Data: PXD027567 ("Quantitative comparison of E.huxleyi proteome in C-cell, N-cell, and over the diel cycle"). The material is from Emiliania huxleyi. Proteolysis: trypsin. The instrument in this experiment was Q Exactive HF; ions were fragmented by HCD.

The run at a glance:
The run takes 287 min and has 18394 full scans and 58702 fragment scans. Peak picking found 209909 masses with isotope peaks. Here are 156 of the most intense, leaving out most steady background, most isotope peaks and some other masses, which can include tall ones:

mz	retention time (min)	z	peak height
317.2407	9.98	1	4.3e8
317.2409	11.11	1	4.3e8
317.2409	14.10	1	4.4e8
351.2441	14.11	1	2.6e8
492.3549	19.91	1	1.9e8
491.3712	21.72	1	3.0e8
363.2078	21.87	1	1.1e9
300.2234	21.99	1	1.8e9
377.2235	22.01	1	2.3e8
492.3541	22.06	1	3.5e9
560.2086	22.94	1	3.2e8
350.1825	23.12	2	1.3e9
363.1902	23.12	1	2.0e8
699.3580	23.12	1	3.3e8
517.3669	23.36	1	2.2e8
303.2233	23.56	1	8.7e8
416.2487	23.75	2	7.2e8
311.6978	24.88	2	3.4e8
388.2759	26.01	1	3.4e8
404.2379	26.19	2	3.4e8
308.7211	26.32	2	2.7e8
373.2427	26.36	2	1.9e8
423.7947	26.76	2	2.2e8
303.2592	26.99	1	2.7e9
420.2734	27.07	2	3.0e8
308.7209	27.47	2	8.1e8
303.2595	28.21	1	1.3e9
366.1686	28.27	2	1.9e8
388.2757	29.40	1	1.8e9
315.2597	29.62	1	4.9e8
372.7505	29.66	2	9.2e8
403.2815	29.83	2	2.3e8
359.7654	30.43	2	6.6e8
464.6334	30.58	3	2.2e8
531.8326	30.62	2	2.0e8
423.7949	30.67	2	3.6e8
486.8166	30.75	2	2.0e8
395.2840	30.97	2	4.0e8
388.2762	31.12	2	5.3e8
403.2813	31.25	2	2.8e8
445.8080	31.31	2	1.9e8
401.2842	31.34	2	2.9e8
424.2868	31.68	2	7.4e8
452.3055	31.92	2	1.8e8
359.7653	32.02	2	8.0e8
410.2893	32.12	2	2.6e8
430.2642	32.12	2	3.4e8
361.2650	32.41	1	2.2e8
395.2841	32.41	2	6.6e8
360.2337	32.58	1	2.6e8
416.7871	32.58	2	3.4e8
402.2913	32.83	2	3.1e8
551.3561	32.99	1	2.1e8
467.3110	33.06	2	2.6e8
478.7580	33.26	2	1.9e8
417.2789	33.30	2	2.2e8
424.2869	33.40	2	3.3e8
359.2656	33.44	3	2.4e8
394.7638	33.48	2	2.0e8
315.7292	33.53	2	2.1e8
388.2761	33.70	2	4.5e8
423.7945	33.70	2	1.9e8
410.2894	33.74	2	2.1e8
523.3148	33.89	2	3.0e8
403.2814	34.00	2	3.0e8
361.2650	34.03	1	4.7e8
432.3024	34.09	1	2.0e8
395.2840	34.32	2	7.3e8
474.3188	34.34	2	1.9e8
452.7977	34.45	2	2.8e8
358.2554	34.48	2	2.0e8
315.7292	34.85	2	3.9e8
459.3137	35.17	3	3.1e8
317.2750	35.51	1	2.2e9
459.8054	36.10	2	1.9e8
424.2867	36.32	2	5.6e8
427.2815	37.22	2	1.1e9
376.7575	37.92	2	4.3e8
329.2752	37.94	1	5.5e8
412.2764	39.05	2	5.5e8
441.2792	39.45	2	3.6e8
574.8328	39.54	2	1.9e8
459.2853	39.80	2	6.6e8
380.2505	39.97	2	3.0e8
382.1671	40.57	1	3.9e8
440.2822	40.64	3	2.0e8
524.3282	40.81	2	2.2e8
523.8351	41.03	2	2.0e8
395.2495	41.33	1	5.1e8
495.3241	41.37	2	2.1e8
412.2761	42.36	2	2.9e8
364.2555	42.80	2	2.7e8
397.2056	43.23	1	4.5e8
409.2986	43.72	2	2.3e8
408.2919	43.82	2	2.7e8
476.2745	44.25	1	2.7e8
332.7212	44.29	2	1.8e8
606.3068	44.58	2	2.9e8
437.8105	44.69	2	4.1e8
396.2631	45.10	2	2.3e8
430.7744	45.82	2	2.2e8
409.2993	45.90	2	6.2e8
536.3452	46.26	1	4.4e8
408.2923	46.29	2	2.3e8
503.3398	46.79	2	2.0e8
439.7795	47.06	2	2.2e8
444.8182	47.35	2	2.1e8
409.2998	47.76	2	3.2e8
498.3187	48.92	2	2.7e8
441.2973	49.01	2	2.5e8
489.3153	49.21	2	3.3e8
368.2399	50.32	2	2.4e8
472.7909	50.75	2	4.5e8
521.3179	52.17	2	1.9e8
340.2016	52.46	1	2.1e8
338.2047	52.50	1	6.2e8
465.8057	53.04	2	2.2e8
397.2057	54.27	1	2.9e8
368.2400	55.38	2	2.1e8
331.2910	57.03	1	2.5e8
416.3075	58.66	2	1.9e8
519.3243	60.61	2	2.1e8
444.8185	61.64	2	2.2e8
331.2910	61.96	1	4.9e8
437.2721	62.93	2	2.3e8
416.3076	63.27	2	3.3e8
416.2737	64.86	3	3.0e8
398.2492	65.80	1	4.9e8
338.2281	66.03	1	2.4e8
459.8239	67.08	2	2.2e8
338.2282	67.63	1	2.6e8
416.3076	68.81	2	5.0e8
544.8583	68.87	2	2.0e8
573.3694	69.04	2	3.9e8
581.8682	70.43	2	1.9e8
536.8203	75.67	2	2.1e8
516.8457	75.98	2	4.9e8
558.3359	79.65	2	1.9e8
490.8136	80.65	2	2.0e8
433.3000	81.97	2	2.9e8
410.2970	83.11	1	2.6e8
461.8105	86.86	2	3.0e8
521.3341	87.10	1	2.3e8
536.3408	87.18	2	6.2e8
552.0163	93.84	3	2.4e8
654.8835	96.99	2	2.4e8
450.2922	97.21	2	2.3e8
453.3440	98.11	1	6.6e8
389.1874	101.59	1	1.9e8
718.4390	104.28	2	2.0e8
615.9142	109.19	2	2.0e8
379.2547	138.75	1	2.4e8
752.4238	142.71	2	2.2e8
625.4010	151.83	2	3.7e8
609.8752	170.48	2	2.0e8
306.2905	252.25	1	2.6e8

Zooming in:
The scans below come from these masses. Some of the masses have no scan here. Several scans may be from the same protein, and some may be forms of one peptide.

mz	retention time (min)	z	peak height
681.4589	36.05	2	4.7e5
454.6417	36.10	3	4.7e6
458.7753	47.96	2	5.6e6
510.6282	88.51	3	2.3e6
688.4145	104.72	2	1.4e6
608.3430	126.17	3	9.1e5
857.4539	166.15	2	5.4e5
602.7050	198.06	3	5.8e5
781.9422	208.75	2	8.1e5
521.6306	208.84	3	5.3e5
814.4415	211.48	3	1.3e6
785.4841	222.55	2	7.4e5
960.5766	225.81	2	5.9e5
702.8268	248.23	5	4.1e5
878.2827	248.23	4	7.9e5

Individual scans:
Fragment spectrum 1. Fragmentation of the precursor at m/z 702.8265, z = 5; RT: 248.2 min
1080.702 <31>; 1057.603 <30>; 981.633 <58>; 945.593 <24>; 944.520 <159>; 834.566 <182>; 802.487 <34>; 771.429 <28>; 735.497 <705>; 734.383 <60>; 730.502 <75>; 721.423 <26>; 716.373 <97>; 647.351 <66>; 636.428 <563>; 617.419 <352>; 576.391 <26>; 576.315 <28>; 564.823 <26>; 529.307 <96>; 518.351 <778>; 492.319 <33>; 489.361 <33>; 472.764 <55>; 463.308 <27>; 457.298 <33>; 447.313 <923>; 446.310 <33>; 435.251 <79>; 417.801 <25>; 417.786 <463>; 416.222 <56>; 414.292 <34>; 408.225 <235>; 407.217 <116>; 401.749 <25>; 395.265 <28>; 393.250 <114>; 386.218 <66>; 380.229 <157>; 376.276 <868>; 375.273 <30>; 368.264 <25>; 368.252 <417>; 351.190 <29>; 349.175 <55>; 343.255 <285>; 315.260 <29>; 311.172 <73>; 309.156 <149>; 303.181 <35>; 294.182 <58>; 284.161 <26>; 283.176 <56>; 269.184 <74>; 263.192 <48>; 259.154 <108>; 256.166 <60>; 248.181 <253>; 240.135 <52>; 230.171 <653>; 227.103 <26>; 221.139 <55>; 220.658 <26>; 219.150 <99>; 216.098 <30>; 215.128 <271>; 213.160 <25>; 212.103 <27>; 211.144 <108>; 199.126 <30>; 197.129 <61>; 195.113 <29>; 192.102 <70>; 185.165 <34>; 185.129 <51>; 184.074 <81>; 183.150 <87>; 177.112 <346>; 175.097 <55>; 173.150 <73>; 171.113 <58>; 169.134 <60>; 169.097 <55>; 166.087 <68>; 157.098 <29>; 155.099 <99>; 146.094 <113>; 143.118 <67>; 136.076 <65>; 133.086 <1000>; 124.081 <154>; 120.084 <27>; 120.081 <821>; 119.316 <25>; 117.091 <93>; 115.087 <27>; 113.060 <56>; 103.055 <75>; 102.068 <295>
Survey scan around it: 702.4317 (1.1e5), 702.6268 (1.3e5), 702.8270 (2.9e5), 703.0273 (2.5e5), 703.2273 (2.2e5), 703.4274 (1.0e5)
What each peak is:
ion	m/z
y1 +K(tmt)	376.28
y2 +A	447.31
y3 +A	518.35
y4 +V	617.42
y5 +L	730.50
y8 +SGA	945.59
b1 +(tmt)-L	343.26
b4 +PPV	636.43
b5 +V	735.50
b6 +V	834.57
b7 +F	981.63
b8 +V	1080.70
a1	315.26
internal GL-CO	143.12
internal PA	169.10
internal PV-CO	169.13
internal GL	171.11
internal PL-CO	183.15
internal LA	185.13
internal LV-CO	185.17
internal PP	195.11
internal PV	197.13
internal PL	211.14
internal PN	212.10
internal LV	213.16
internal SGA	216.10
internal PAA	240.14
internal LAA	256.17
internal PPV	294.18
internal PPN	309.16
internal PNV	311.17
internal PPVV	393.25
internal PVVV	395.27
internal VPPN	408.23
internal PPVVV	492.32
internal PPNVPA	576.32
imm. F	120.08
intact tag	230.17
Putative peptide: (tmt)-LPPVVVFVPPNVPAASPLLAADGLSGALVAAK(tmt) as its M+1 isotope [90%]
From: NAD(P)-binding domain-containing protein (EHUX00137_LOCUS18815, A0A7S3WE82)

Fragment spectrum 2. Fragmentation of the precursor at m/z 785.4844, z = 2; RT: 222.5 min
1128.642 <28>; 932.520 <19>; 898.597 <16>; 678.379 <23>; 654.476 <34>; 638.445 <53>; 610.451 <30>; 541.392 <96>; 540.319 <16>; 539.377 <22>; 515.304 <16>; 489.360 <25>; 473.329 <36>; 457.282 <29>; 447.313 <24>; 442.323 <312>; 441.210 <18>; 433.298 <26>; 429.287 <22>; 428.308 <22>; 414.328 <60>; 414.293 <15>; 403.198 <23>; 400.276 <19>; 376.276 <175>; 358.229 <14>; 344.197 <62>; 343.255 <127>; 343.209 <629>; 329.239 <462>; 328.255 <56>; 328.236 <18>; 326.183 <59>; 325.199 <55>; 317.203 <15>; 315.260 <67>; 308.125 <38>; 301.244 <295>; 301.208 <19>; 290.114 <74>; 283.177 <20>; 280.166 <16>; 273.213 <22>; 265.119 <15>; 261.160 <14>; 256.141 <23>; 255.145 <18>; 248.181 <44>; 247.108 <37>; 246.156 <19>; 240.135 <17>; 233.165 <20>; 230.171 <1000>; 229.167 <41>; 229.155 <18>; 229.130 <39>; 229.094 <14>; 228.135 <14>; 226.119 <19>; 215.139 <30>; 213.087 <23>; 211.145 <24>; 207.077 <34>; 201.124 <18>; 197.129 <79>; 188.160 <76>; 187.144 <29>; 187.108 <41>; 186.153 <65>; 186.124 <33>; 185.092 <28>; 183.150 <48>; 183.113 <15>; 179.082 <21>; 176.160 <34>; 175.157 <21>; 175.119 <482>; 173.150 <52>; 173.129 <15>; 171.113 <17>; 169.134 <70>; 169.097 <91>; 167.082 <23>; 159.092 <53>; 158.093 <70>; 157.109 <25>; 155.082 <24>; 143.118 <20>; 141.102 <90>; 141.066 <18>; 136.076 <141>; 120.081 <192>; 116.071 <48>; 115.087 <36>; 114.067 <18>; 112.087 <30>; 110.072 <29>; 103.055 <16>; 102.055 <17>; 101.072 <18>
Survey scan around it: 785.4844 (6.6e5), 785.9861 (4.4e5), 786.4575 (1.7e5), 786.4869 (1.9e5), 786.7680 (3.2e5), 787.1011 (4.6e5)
What each peak is:
ion	m/z
y1 +R	175.12
y2 +A	246.16
y3 +P	343.21
y8	932.52
y10 +PV	1128.64
b1 +(tmt)-V	329.24
b2 +L	442.32
b3 +P	539.38
b4 +V	638.45
b6 +FI	898.60
y1-H2O	157.11
y1-NH3	158.09
y2-NH3	229.13
y3-H2O	325.20
y3-NH3	326.18
y4-NH3	441.21
a1	301.24
a2	414.33
a4	610.45
internal PA-CO	141.10
internal PA	169.10
internal PV-CO	169.13
internal LP-CO	183.15
internal DP-CO	185.09
internal IT-CO	187.14
internal PV	197.13
internal LP	211.15
internal DP	213.09
internal IT	215.14
internal FI-CO	233.17
internal FI	261.16
internal PVF	344.20
internal LPVF	457.28
imm. R-NH3	112.09
imm. F	120.08
intact tag	230.17
Putative peptide: (tmt)-VLPVFITIDPAR [90%]
From: Thioredoxin domain-containing protein (EHUX00137_LOCUS46041, A0A7S3TXQ4)

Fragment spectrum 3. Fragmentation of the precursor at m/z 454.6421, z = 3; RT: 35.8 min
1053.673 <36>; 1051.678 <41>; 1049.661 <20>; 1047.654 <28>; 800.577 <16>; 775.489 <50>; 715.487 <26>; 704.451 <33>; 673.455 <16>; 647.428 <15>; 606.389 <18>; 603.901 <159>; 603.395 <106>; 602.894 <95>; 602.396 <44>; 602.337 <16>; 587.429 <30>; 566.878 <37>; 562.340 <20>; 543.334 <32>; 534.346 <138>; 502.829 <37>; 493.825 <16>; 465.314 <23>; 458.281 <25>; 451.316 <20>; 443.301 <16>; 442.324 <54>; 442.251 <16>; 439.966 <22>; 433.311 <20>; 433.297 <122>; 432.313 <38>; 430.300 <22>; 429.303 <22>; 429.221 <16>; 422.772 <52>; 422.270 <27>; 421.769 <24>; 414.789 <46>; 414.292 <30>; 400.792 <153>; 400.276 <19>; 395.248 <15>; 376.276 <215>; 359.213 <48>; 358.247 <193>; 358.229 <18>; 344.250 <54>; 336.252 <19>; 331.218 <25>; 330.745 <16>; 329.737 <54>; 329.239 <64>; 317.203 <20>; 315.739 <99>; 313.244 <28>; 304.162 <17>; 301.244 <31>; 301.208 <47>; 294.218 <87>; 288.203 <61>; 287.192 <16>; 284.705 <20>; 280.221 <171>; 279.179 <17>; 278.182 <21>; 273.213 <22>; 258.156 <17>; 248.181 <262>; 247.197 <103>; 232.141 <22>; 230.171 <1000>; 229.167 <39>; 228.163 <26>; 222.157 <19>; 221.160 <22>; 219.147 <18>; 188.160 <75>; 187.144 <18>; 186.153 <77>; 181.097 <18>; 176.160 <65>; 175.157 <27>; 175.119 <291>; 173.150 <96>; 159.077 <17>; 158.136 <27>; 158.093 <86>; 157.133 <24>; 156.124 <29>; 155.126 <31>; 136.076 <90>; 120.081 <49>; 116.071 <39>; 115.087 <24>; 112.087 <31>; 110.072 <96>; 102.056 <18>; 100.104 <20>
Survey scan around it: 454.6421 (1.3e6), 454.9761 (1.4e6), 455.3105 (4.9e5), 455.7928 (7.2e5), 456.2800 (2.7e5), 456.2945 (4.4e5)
What each peak is:
ion	m/z
y1 +K(tmt)	376.28
y2 +G	433.30
y3 +T	534.35
y4 +I	647.43
y5 +G	704.45
y6 +A	775.49
b1 +(tmt)-K(tmt)	587.43
b1 2+	294.22
b2 2+ +A	329.74
b3 +G	715.49
b3 2+	358.25
b4 2+ +I	414.79
b5 2+ +T	465.31
b6 2+ +G	493.83
intact tag	230.17
Putative peptide: (tmt)-K(tmt)AGITGK(tmt) [99%]
From: Ribosomal protein L37a (EHUX00137_LOCUS11077, A0A6V2NVJ0)

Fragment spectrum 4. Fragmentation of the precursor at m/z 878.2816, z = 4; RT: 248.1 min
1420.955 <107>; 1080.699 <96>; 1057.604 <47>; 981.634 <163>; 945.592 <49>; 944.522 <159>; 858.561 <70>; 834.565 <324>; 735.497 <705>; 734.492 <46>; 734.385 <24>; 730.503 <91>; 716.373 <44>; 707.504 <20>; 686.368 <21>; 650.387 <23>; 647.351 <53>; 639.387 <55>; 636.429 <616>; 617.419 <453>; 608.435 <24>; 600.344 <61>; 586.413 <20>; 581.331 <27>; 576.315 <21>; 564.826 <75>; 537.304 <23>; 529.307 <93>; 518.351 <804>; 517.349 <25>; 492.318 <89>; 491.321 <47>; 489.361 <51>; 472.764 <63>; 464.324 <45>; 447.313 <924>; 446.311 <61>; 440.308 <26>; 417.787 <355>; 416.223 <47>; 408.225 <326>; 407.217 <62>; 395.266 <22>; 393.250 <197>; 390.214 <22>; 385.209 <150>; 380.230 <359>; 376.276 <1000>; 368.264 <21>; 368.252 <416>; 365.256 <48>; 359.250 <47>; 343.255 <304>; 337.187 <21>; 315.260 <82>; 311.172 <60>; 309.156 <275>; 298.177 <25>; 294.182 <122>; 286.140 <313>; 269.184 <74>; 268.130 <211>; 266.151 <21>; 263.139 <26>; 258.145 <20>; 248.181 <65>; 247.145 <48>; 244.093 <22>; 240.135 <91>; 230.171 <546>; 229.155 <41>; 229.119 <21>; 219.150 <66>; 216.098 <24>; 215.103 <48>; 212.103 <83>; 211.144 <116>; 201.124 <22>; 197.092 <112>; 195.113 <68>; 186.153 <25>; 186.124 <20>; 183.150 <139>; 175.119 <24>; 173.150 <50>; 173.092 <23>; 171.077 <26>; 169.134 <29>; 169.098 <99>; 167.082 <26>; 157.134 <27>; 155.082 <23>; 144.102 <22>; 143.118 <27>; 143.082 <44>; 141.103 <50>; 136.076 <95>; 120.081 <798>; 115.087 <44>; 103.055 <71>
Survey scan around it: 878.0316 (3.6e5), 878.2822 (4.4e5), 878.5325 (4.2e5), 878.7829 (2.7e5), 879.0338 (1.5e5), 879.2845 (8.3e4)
What each peak is:
ion	m/z
y1 +K(tmt)	376.28
y2 +A	447.31
y3 +A	518.35
y4 +V	617.42
y5 +L	730.50
y7 +GA	858.56
y8 +S	945.59
b1 +(tmt)-L	343.26
b2 +P	440.31
b4 +PV	636.43
b5 +V	735.50
b6 +V	834.57
b7 +F	981.63
b8 +V	1080.70
y1-NH3	359.25
a1	315.26
a4	608.44
a5	707.50
internal AA-CO	115.09
internal PA-CO	141.10
internal AA	143.08
internal PA	169.10
internal PL-CO	183.15
internal PP	195.11
internal LS	201.12
internal PL	211.14
internal PN	212.10
internal SGA	216.10
internal VF-CO	219.15
internal PAA	240.14
internal ADG	244.09
internal VF	247.15
internal GLS	258.15
internal DGL	286.14
internal PPV	294.18
internal SPL	298.18
internal PPN	309.16
internal PNV	311.17
internal PPVV	393.25
internal PVVV	395.27
internal VPPN	408.23
internal PPVVV	492.32
internal PAASPL	537.30
internal PPNVPA	576.32
internal PLLAAD	581.33
internal PPVVVF	639.39
imm. F	120.08
intact tag	230.17
Putative peptide: (tmt)-LPPVVVFVPPNVPAASPLLAADGLSGALVAAK(tmt) as its M+1 isotope [90%]
From: NAD(P)-binding domain-containing protein (EHUX00137_LOCUS18815, A0A7S3WE82)

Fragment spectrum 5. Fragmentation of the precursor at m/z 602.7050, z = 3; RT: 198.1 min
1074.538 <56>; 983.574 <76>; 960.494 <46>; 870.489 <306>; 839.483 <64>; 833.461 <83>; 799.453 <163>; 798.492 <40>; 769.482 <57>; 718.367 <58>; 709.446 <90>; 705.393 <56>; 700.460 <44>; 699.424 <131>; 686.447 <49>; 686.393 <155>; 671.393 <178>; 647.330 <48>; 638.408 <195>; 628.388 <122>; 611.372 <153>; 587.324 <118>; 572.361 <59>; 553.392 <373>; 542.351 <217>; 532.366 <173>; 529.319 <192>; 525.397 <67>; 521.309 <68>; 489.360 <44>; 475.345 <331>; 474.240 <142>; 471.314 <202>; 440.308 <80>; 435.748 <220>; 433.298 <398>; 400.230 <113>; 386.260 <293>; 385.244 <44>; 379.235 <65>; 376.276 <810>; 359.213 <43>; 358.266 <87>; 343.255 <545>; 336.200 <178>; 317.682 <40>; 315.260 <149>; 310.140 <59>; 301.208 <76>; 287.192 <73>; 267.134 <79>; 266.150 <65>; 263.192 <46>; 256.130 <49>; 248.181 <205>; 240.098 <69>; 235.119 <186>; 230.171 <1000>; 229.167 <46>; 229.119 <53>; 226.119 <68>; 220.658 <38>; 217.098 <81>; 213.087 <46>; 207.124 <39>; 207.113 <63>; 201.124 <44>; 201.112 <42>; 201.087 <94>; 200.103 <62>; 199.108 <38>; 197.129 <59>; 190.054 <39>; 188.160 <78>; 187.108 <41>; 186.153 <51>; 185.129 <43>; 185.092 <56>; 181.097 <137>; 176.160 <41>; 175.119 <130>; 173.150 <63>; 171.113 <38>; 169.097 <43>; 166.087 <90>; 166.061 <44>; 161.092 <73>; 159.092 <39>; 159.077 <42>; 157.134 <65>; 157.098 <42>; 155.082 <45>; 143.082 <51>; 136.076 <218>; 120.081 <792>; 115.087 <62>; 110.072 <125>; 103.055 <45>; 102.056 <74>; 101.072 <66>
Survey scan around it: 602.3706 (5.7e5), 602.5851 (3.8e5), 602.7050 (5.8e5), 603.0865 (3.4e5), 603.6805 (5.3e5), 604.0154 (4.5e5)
What each peak is:
ion	m/z
y1 +K(tmt)	376.28
y2 +V	475.35
y3 +Y	638.41
y4 +A	709.45
b1 +(tmt)-L	343.26
b2 +Q	471.31
b3 +A	542.35
b4 +E	671.39
b5 +Q	799.45
b6 +A	870.49
b7 +I	983.57
y1-H2O	358.27
a1	315.26
imm. Q	101.07
imm. E	102.06
imm. Y	136.08
intact tag	230.17
Putative peptide: (tmt)-LQAEQAIIAYVK(tmt) as its M+1 isotope [99%]
From: NAD(P)-binding domain-containing protein (EHUX00137_LOCUS18815, A0A7S3WE82)

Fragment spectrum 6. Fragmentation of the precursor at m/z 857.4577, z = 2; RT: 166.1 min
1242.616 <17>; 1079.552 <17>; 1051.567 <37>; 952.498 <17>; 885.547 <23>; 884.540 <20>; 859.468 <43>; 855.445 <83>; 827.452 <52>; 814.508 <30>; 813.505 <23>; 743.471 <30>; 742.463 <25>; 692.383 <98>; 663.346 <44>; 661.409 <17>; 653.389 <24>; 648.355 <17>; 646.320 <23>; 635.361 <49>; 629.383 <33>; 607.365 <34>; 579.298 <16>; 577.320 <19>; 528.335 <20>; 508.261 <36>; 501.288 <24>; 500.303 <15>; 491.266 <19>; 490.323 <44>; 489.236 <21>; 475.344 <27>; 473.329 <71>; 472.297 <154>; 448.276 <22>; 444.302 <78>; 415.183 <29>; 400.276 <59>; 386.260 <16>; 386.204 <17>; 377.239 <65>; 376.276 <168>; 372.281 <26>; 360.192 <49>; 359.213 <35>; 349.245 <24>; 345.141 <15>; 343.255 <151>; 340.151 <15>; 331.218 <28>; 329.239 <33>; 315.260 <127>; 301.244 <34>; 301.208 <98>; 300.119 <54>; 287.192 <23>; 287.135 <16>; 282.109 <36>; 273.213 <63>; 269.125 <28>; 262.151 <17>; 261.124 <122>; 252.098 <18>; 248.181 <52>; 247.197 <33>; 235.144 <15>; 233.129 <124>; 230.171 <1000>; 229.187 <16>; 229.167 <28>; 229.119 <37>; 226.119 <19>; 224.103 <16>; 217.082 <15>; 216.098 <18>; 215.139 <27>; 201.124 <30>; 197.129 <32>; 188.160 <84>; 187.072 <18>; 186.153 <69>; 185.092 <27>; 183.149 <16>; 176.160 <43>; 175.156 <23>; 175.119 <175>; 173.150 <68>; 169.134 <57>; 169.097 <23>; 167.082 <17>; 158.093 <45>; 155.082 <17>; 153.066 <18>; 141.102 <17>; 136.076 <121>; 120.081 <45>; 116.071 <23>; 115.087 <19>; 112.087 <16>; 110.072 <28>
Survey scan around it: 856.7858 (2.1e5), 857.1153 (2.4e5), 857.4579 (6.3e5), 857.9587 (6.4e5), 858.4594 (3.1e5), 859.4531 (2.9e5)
What each peak is:
ion	m/z
y1 +R	175.12
y5	663.35
y7 +PV	859.47
y9 +GY	1079.55
y10 +Y	1242.62
b1 +(tmt)-L	343.26
b2 +E	472.30
b3 +Y	635.36
b4 +G	692.38
b5 +Y	855.45
b6 +P	952.50
b7 +V	1051.57
y1-NH3	158.09
y2-NH3	287.14
y3-NH3	386.20
y5-NH3	646.32
a1	315.26
a2	444.30
a3	607.37
a5	827.45
internal YPV	360.19
internal PYVE	489.24
imm. R-NH3	112.09
imm. Y	136.08
intact tag	230.17
Putative peptide: (tmt)-LEYGYPVPYVER [99%]
From: NAD(P)-binding domain-containing protein (EHUX00137_LOCUS18815, A0A7S3WE82)

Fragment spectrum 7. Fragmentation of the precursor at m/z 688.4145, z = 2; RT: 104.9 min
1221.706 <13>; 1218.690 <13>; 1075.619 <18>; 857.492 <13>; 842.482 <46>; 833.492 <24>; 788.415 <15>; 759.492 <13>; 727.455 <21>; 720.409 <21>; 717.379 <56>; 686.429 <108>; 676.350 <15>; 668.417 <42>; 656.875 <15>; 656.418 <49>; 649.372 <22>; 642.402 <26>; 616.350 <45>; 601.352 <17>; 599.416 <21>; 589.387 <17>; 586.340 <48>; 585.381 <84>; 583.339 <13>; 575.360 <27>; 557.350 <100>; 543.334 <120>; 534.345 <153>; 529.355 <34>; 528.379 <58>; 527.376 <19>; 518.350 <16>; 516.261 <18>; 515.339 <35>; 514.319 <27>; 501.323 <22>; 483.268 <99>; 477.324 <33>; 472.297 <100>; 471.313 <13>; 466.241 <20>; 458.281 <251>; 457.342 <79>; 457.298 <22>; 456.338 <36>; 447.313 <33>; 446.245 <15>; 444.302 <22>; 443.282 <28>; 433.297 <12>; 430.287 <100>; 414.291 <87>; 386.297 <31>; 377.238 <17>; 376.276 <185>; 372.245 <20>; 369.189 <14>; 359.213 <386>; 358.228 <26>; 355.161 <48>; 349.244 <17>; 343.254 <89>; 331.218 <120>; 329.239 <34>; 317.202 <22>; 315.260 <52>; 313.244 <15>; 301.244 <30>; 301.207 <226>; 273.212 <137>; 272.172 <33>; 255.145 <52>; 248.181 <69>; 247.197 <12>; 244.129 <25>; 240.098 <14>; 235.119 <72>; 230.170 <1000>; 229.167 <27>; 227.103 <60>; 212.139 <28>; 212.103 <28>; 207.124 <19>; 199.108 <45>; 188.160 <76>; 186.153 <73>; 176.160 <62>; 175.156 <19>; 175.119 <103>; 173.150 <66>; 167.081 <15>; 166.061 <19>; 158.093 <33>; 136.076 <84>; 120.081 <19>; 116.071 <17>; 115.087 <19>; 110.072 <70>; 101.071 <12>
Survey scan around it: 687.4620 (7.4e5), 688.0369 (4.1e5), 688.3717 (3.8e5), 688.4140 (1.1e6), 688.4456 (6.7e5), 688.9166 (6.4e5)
What each peak is:
ion	m/z
y1 +K(tmt)	376.28
y2 +T	477.32
y3 +G	534.35
y4 +D	649.37
y5 +A	720.41
y6 +L	833.49
y8 +LE	1075.62
b1 +(tmt)-A	301.21
b2 +L	414.29
b3 +E	543.33
b4 +L	656.42
b5 +A	727.46
b6 +D	842.48
a1	273.21
a2	386.30
a3	515.34
intact tag	230.17
Putative peptide: (tmt)-ALELADGTK(tmt) [99%]
From: NAD(P)-binding domain-containing protein (EHUX00137_LOCUS18815, A0A7S3WE82)
Likely co-fragmented peptide: (tmt)-ELLTPEQYAAPHPNPR, charge 3, m/z 688.04; its peaks: y1 175.12, y2 272.17, b2 472.30, y4 483.27, b3 585.38, b4 686.43, y6 717.38, y7 788.42

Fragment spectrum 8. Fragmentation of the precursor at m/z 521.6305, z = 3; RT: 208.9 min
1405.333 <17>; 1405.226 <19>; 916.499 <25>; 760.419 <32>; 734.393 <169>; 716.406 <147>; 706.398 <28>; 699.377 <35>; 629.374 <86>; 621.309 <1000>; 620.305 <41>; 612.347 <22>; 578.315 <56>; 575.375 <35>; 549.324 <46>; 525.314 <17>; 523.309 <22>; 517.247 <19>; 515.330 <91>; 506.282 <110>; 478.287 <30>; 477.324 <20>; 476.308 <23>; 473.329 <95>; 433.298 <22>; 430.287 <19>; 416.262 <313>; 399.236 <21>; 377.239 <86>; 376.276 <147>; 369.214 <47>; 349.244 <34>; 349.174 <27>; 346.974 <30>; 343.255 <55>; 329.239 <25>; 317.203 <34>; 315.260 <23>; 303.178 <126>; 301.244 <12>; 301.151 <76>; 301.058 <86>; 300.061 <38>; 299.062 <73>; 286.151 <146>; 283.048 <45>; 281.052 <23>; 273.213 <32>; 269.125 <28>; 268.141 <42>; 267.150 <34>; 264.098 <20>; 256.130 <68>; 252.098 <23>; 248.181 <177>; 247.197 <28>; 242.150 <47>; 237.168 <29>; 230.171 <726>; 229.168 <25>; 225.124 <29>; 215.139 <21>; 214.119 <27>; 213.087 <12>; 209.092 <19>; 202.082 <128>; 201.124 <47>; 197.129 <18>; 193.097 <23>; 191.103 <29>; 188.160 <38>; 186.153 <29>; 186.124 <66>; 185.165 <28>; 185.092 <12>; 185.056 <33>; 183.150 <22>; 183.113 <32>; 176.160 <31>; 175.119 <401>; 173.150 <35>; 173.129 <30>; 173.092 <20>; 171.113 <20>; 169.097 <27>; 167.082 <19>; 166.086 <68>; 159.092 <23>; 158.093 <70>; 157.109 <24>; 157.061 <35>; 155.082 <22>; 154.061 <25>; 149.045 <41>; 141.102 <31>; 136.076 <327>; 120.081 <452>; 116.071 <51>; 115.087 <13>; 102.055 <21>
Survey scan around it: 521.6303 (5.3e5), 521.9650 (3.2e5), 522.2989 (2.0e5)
What each peak is:
ion	m/z
y1 +R	175.12
y2 +Q	303.18
y3 +I	416.26
y4 +V	515.33
y5 +N	629.37
y6 +S	716.41
b1 +(tmt)-F	377.24
b2 +E	506.28
b3 +D	621.31
b4 +I	734.39
y1-H2O	157.11
y1-NH3	158.09
y2-NH3	286.15
y3-NH3	399.24
y5-NH3	612.35
y6-NH3	699.38
b6-H2O	916.50
a1	349.24
a2	478.29
a4	706.40
internal LS-CO	173.13
internal LS-H2O	183.11
internal NV-CO	186.12
internal LS	201.12
internal SN	202.08
internal NV	214.12
internal IQ	242.15
internal SNV	301.15
imm. E	102.06
imm. F	120.08
intact tag	230.17
Putative peptide: (tmt)-FEDILSNVIQR [99%]
From: NAD(P)-binding domain-containing protein (EHUX00137_LOCUS18815, A0A7S3WE82)

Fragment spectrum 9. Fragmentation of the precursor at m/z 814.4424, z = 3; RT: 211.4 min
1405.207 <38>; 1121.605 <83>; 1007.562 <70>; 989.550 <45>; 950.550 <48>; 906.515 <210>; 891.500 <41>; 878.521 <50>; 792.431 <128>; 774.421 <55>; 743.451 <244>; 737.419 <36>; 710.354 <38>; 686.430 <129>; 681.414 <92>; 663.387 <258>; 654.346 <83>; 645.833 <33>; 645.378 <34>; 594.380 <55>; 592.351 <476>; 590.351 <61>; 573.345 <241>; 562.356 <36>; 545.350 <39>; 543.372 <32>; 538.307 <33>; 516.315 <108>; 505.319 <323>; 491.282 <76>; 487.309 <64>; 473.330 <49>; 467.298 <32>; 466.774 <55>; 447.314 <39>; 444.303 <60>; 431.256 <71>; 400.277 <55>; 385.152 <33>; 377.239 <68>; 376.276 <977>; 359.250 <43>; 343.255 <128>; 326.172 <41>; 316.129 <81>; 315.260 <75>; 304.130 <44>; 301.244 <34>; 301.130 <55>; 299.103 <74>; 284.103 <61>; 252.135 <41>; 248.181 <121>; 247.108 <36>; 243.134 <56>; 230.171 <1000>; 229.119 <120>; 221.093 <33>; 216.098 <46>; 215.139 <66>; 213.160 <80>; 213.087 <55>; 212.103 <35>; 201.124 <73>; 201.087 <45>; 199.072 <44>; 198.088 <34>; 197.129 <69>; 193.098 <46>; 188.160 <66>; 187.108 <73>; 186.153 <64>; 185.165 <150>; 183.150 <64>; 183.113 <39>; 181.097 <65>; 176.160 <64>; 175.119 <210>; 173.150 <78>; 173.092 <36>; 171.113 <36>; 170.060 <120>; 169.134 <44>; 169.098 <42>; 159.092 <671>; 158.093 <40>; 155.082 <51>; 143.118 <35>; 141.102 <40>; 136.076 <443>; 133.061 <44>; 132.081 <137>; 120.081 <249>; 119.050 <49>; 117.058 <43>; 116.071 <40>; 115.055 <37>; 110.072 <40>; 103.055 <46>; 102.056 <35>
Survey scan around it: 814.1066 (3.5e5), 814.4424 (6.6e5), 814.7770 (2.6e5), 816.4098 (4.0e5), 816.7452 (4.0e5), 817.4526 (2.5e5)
What each peak is:
ion	m/z
y1 +K(tmt)	376.28
y2 +E	505.32
y3 +S	592.35
y4 +A	663.39
y5 +E	792.43
y6 +V	891.50
b1 +(tmt)-L	343.26
b2 +T	444.30
b3 +E	573.35
b4 +L	686.43
b5 +G	743.45
b6 +Y	906.52
b7 +T	1007.56
b8 +N	1121.61
y1-NH3	359.25
y2-H2O	487.31
y4-H2O	645.38
y5-H2O	774.42
b7-H2O	989.55
a1	315.26
a3	545.35
a6	878.52
internal LG-CO	143.12
internal LG	171.11
internal EA-CO	173.09
internal LV-CO	185.17
internal GY-CO	193.10
internal TN-H2O	198.09
internal EA	201.09
internal VE-CO	201.12
internal LV	213.16
internal EL-CO	215.14
internal TN	216.10
internal GY	221.09
internal VE	229.12
internal EL	243.13
internal NW	301.13
internal WE	316.13
imm. E	102.06
imm. Y	136.08
imm. W	159.09
intact tag	230.17
Putative peptide: (tmt)-LTELGYTNWELVEASEK(tmt) as its M+1 isotope [99%]
From: NAD(P)-binding domain-containing protein (EHUX00137_LOCUS18815, A0A7S3WE82)

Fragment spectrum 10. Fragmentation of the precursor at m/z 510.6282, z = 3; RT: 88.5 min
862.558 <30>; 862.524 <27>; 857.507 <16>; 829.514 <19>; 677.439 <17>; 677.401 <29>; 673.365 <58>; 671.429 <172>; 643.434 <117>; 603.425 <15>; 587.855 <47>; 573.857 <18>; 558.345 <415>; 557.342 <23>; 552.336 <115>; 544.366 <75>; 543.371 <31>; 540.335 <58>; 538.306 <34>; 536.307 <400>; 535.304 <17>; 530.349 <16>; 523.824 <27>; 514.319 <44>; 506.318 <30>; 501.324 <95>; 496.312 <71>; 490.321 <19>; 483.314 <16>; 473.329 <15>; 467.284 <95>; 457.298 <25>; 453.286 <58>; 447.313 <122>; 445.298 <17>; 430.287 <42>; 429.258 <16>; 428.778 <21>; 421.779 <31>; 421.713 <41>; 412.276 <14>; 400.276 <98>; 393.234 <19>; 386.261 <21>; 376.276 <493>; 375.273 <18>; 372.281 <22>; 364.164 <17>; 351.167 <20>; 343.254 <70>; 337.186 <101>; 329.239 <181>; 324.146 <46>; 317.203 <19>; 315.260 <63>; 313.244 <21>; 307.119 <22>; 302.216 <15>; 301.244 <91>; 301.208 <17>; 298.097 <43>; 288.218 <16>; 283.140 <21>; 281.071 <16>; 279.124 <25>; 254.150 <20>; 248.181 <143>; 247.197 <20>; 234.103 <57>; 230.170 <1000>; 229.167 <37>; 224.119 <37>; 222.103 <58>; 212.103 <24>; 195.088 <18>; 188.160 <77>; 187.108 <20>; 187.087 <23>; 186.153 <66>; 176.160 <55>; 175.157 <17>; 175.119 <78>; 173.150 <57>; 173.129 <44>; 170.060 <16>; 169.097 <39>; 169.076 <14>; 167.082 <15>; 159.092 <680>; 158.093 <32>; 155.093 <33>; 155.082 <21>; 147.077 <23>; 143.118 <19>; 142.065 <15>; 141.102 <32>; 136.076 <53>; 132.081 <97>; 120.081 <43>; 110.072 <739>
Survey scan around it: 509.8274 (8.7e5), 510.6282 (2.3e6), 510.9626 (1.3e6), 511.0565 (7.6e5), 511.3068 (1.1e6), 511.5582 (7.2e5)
What each peak is:
ion	m/z
y1 +K(tmt)	376.28
y2 +C(cam)	536.31
y3 +H	673.37
y3 2+	337.19
b1 +(tmt)-V	329.24
b2 +A	400.28
b3 +T	501.32
b4 +G	558.35
b5 +I	671.43
b6 +W	857.51
y4-NH3 2+	421.71
b3-H2O	483.31
b4-H2O	540.34
a1	301.24
a2	372.28
a3	473.33
a4	530.35
a5	643.43
a6	829.51
internal HC(cam)	298.10
internal WH	324.15
imm. H	110.07
imm. W	159.09
intact tag	230.17
Putative peptide: (tmt)-VATGIWHC(cam)K(tmt) [99%]
From: Ribosomal protein L37a (EHUX00137_LOCUS11077, A0A6V2NVJ0)

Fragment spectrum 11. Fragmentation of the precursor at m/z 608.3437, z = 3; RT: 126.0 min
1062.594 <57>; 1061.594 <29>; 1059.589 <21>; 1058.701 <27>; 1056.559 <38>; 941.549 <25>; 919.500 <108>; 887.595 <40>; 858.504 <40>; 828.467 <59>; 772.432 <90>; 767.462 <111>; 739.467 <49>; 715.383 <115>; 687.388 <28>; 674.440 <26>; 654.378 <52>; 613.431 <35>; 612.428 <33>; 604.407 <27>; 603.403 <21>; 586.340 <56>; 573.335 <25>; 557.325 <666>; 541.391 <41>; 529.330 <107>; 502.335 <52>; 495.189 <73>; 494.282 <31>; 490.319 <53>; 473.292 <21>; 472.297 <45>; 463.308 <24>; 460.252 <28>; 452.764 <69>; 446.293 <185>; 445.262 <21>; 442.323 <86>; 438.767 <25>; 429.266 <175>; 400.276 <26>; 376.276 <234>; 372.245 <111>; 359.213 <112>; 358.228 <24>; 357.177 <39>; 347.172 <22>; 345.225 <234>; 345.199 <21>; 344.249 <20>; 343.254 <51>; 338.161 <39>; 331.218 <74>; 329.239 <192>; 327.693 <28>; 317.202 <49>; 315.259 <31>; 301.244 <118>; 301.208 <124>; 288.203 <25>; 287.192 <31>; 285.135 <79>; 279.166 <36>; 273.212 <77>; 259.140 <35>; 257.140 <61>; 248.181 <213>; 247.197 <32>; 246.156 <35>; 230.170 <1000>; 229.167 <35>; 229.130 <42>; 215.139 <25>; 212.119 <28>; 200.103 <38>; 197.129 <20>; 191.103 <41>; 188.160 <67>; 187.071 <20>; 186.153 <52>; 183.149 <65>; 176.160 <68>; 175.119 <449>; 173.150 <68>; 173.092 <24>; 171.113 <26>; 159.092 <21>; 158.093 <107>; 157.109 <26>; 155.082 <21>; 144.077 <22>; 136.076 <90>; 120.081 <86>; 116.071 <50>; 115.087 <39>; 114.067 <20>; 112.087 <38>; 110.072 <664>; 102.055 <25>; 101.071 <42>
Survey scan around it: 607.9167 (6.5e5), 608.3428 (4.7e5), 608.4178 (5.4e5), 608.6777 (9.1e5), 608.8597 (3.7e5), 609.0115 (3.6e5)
What each peak is:
ion	m/z
y1 +R	175.12
y2 +A	246.16
y3 +V	345.23
y4 +D	460.25
y5 +L	573.34
y7 +AQ	772.43
y8 +F	919.50
y9 +H	1056.56
b1 +(tmt)-A	301.21
b2 +A	372.25
b3 +G	429.27
b4 +Q	557.33
b5 +P	654.38
b6 +L	767.46
b7 2+ +H	452.76
y1-H2O	157.11
y1-NH3	158.09
y2-NH3	229.13
a1	273.21
a2	344.25
a4	529.33
a6	739.47
internal FAQ	347.17
internal QLD	357.18
imm. Q	101.07
imm. H	110.07
imm. R-NH3	112.09
imm. F	120.08
intact tag	230.17
Putative peptide: (tmt)-AAGQPLHFAQLDVAR [99%]
From: NAD(P)-binding domain-containing protein (EHUX00137_LOCUS18815, A0A7S3WE82)

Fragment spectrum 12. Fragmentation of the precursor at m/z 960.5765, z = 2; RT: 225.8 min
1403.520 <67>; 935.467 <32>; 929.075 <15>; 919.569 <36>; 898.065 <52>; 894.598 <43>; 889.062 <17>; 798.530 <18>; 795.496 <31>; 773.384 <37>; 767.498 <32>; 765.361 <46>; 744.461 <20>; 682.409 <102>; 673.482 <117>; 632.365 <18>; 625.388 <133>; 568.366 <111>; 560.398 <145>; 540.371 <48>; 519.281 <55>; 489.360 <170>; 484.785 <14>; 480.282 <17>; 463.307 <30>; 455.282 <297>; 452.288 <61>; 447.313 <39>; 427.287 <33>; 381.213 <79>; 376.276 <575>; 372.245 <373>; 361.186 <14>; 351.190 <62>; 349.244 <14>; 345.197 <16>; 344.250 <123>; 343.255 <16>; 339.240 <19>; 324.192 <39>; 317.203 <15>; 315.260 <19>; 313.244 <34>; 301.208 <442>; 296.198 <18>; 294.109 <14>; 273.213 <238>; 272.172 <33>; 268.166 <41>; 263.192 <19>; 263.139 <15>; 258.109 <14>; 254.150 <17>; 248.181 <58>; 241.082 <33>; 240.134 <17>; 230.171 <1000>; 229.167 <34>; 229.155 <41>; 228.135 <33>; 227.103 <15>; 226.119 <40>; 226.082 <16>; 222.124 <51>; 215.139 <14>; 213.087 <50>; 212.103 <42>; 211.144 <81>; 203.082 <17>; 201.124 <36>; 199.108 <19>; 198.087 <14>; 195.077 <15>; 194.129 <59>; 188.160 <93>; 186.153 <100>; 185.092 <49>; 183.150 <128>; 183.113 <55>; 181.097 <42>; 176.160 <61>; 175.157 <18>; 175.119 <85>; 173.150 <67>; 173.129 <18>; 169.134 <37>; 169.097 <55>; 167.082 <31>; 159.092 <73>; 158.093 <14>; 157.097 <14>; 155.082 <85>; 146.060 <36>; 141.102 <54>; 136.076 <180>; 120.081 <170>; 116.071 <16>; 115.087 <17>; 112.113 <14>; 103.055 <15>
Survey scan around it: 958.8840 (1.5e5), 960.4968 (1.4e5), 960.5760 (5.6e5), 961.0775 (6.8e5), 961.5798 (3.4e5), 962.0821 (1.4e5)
What each peak is: no assignments
Putative peptide: none found

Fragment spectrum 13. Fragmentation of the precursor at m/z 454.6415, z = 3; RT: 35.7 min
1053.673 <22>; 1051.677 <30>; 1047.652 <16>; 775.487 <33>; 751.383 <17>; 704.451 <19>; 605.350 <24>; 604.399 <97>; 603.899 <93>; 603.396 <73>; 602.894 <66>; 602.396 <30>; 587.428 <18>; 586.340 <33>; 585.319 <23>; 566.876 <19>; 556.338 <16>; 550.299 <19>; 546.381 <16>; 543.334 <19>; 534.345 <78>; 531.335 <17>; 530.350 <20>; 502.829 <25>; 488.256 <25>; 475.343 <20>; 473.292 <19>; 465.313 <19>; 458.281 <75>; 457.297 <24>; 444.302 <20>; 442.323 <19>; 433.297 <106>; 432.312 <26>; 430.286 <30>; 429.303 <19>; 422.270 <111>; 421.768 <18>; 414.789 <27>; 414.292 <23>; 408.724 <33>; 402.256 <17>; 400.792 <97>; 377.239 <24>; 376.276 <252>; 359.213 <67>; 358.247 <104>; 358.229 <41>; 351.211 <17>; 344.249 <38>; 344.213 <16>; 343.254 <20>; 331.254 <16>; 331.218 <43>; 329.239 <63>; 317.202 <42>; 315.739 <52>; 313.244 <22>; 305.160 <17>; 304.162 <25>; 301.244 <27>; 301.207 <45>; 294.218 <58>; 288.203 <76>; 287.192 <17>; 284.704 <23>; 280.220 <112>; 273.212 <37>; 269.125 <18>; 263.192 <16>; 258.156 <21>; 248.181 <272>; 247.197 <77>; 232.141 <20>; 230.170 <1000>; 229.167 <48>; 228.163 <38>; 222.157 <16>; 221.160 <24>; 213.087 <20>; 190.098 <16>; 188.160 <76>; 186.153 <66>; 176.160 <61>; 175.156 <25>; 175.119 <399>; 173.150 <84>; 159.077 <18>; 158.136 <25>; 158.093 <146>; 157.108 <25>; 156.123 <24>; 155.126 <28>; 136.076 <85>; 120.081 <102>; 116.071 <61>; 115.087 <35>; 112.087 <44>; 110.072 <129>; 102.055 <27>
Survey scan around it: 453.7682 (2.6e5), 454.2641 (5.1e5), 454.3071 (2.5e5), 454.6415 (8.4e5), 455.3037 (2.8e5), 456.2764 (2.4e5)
Same precursor as scan 3 and at about the same time. Shared peaks include that scan's b3 2+, b4 2+, b5 2+, y1, y2, y3, y5 and y6.
What each peak is:
ion	m/z
y1 +K(tmt)	376.28
y2 +G	433.30
y3 +T	534.35
y5 +GI	704.45
y6 +A	775.49
b1 +(tmt)-K(tmt)	587.43
b1 2+	294.22
b3 2+ +AG	358.25
b4 2+ +I	414.79
b5 2+ +T	465.31
y5-NH3 2+	344.21
intact tag	230.17
Putative peptide: (tmt)-K(tmt)AGITGK(tmt) [90%]
From: Ribosomal protein L37a (EHUX00137_LOCUS11077, A0A6V2NVJ0)

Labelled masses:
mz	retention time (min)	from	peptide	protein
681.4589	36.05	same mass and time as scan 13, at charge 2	(tmt)-K(tmt)AGITGK(tmt)	Ribosomal protein L37a (A0A6V2NVJ0)
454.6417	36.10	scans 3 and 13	(tmt)-K(tmt)AGITGK(tmt)	Ribosomal protein L37a (A0A6V2NVJ0)
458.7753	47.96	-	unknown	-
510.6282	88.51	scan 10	(tmt)-VATGIWHC(cam)K(tmt)	Ribosomal protein L37a (A0A6V2NVJ0)
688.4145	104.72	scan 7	(tmt)-ALELADGTK(tmt)	NAD(P)-binding domain-containing protein (A0A7S3WE82)
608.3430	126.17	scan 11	(tmt)-AAGQPLHFAQLDVAR	NAD(P)-binding domain-containing protein (A0A7S3WE82)
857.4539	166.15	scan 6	(tmt)-LEYGYPVPYVER	NAD(P)-binding domain-containing protein (A0A7S3WE82)
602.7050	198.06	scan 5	(tmt)-LQAEQAIIAYVK(tmt) as its M+1 isotope	NAD(P)-binding domain-containing protein (A0A7S3WE82)
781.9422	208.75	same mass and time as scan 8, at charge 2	(tmt)-FEDILSNVIQR	NAD(P)-binding domain-containing protein (A0A7S3WE82)
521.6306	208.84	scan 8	(tmt)-FEDILSNVIQR	NAD(P)-binding domain-containing protein (A0A7S3WE82)
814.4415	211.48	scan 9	(tmt)-LTELGYTNWELVEASEK(tmt) as its M+1 isotope	NAD(P)-binding domain-containing protein (A0A7S3WE82)
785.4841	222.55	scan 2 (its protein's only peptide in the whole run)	(tmt)-VLPVFITIDPAR	Thioredoxin domain-containing protein (A0A7S3TXQ4) (rests on one peptide)
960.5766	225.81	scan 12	unknown	-
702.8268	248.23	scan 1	(tmt)-LPPVVVFVPPNVPAASPLLAADGLSGALVAAK(tmt) as its M+1 isotope	NAD(P)-binding domain-containing protein (A0A7S3WE82)
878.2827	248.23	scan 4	(tmt)-LPPVVVFVPPNVPAASPLLAADGLSGALVAAK(tmt) as its M+1 isotope	NAD(P)-binding domain-containing protein (A0A7S3WE82)

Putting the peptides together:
- Scans 1, 4, 5, 6, 7, 8, 9 and 11: 7 peptides of NAD(P)-binding domain-containing protein (EHUX00137_LOCUS18815, A0A7S3WE82). These scans cover residues 80-94, 186-197, 424-440, 583-593, 645-653, 800-811 and 999-1030 of its 1142 residues.
- Scans 3, 10 and 13: 2 peptides of Ribosomal protein L37a (EHUX00137_LOCUS11077, A0A6V2NVJ0). These scans cover residues 103-109 and 146-154 of its 188 residues.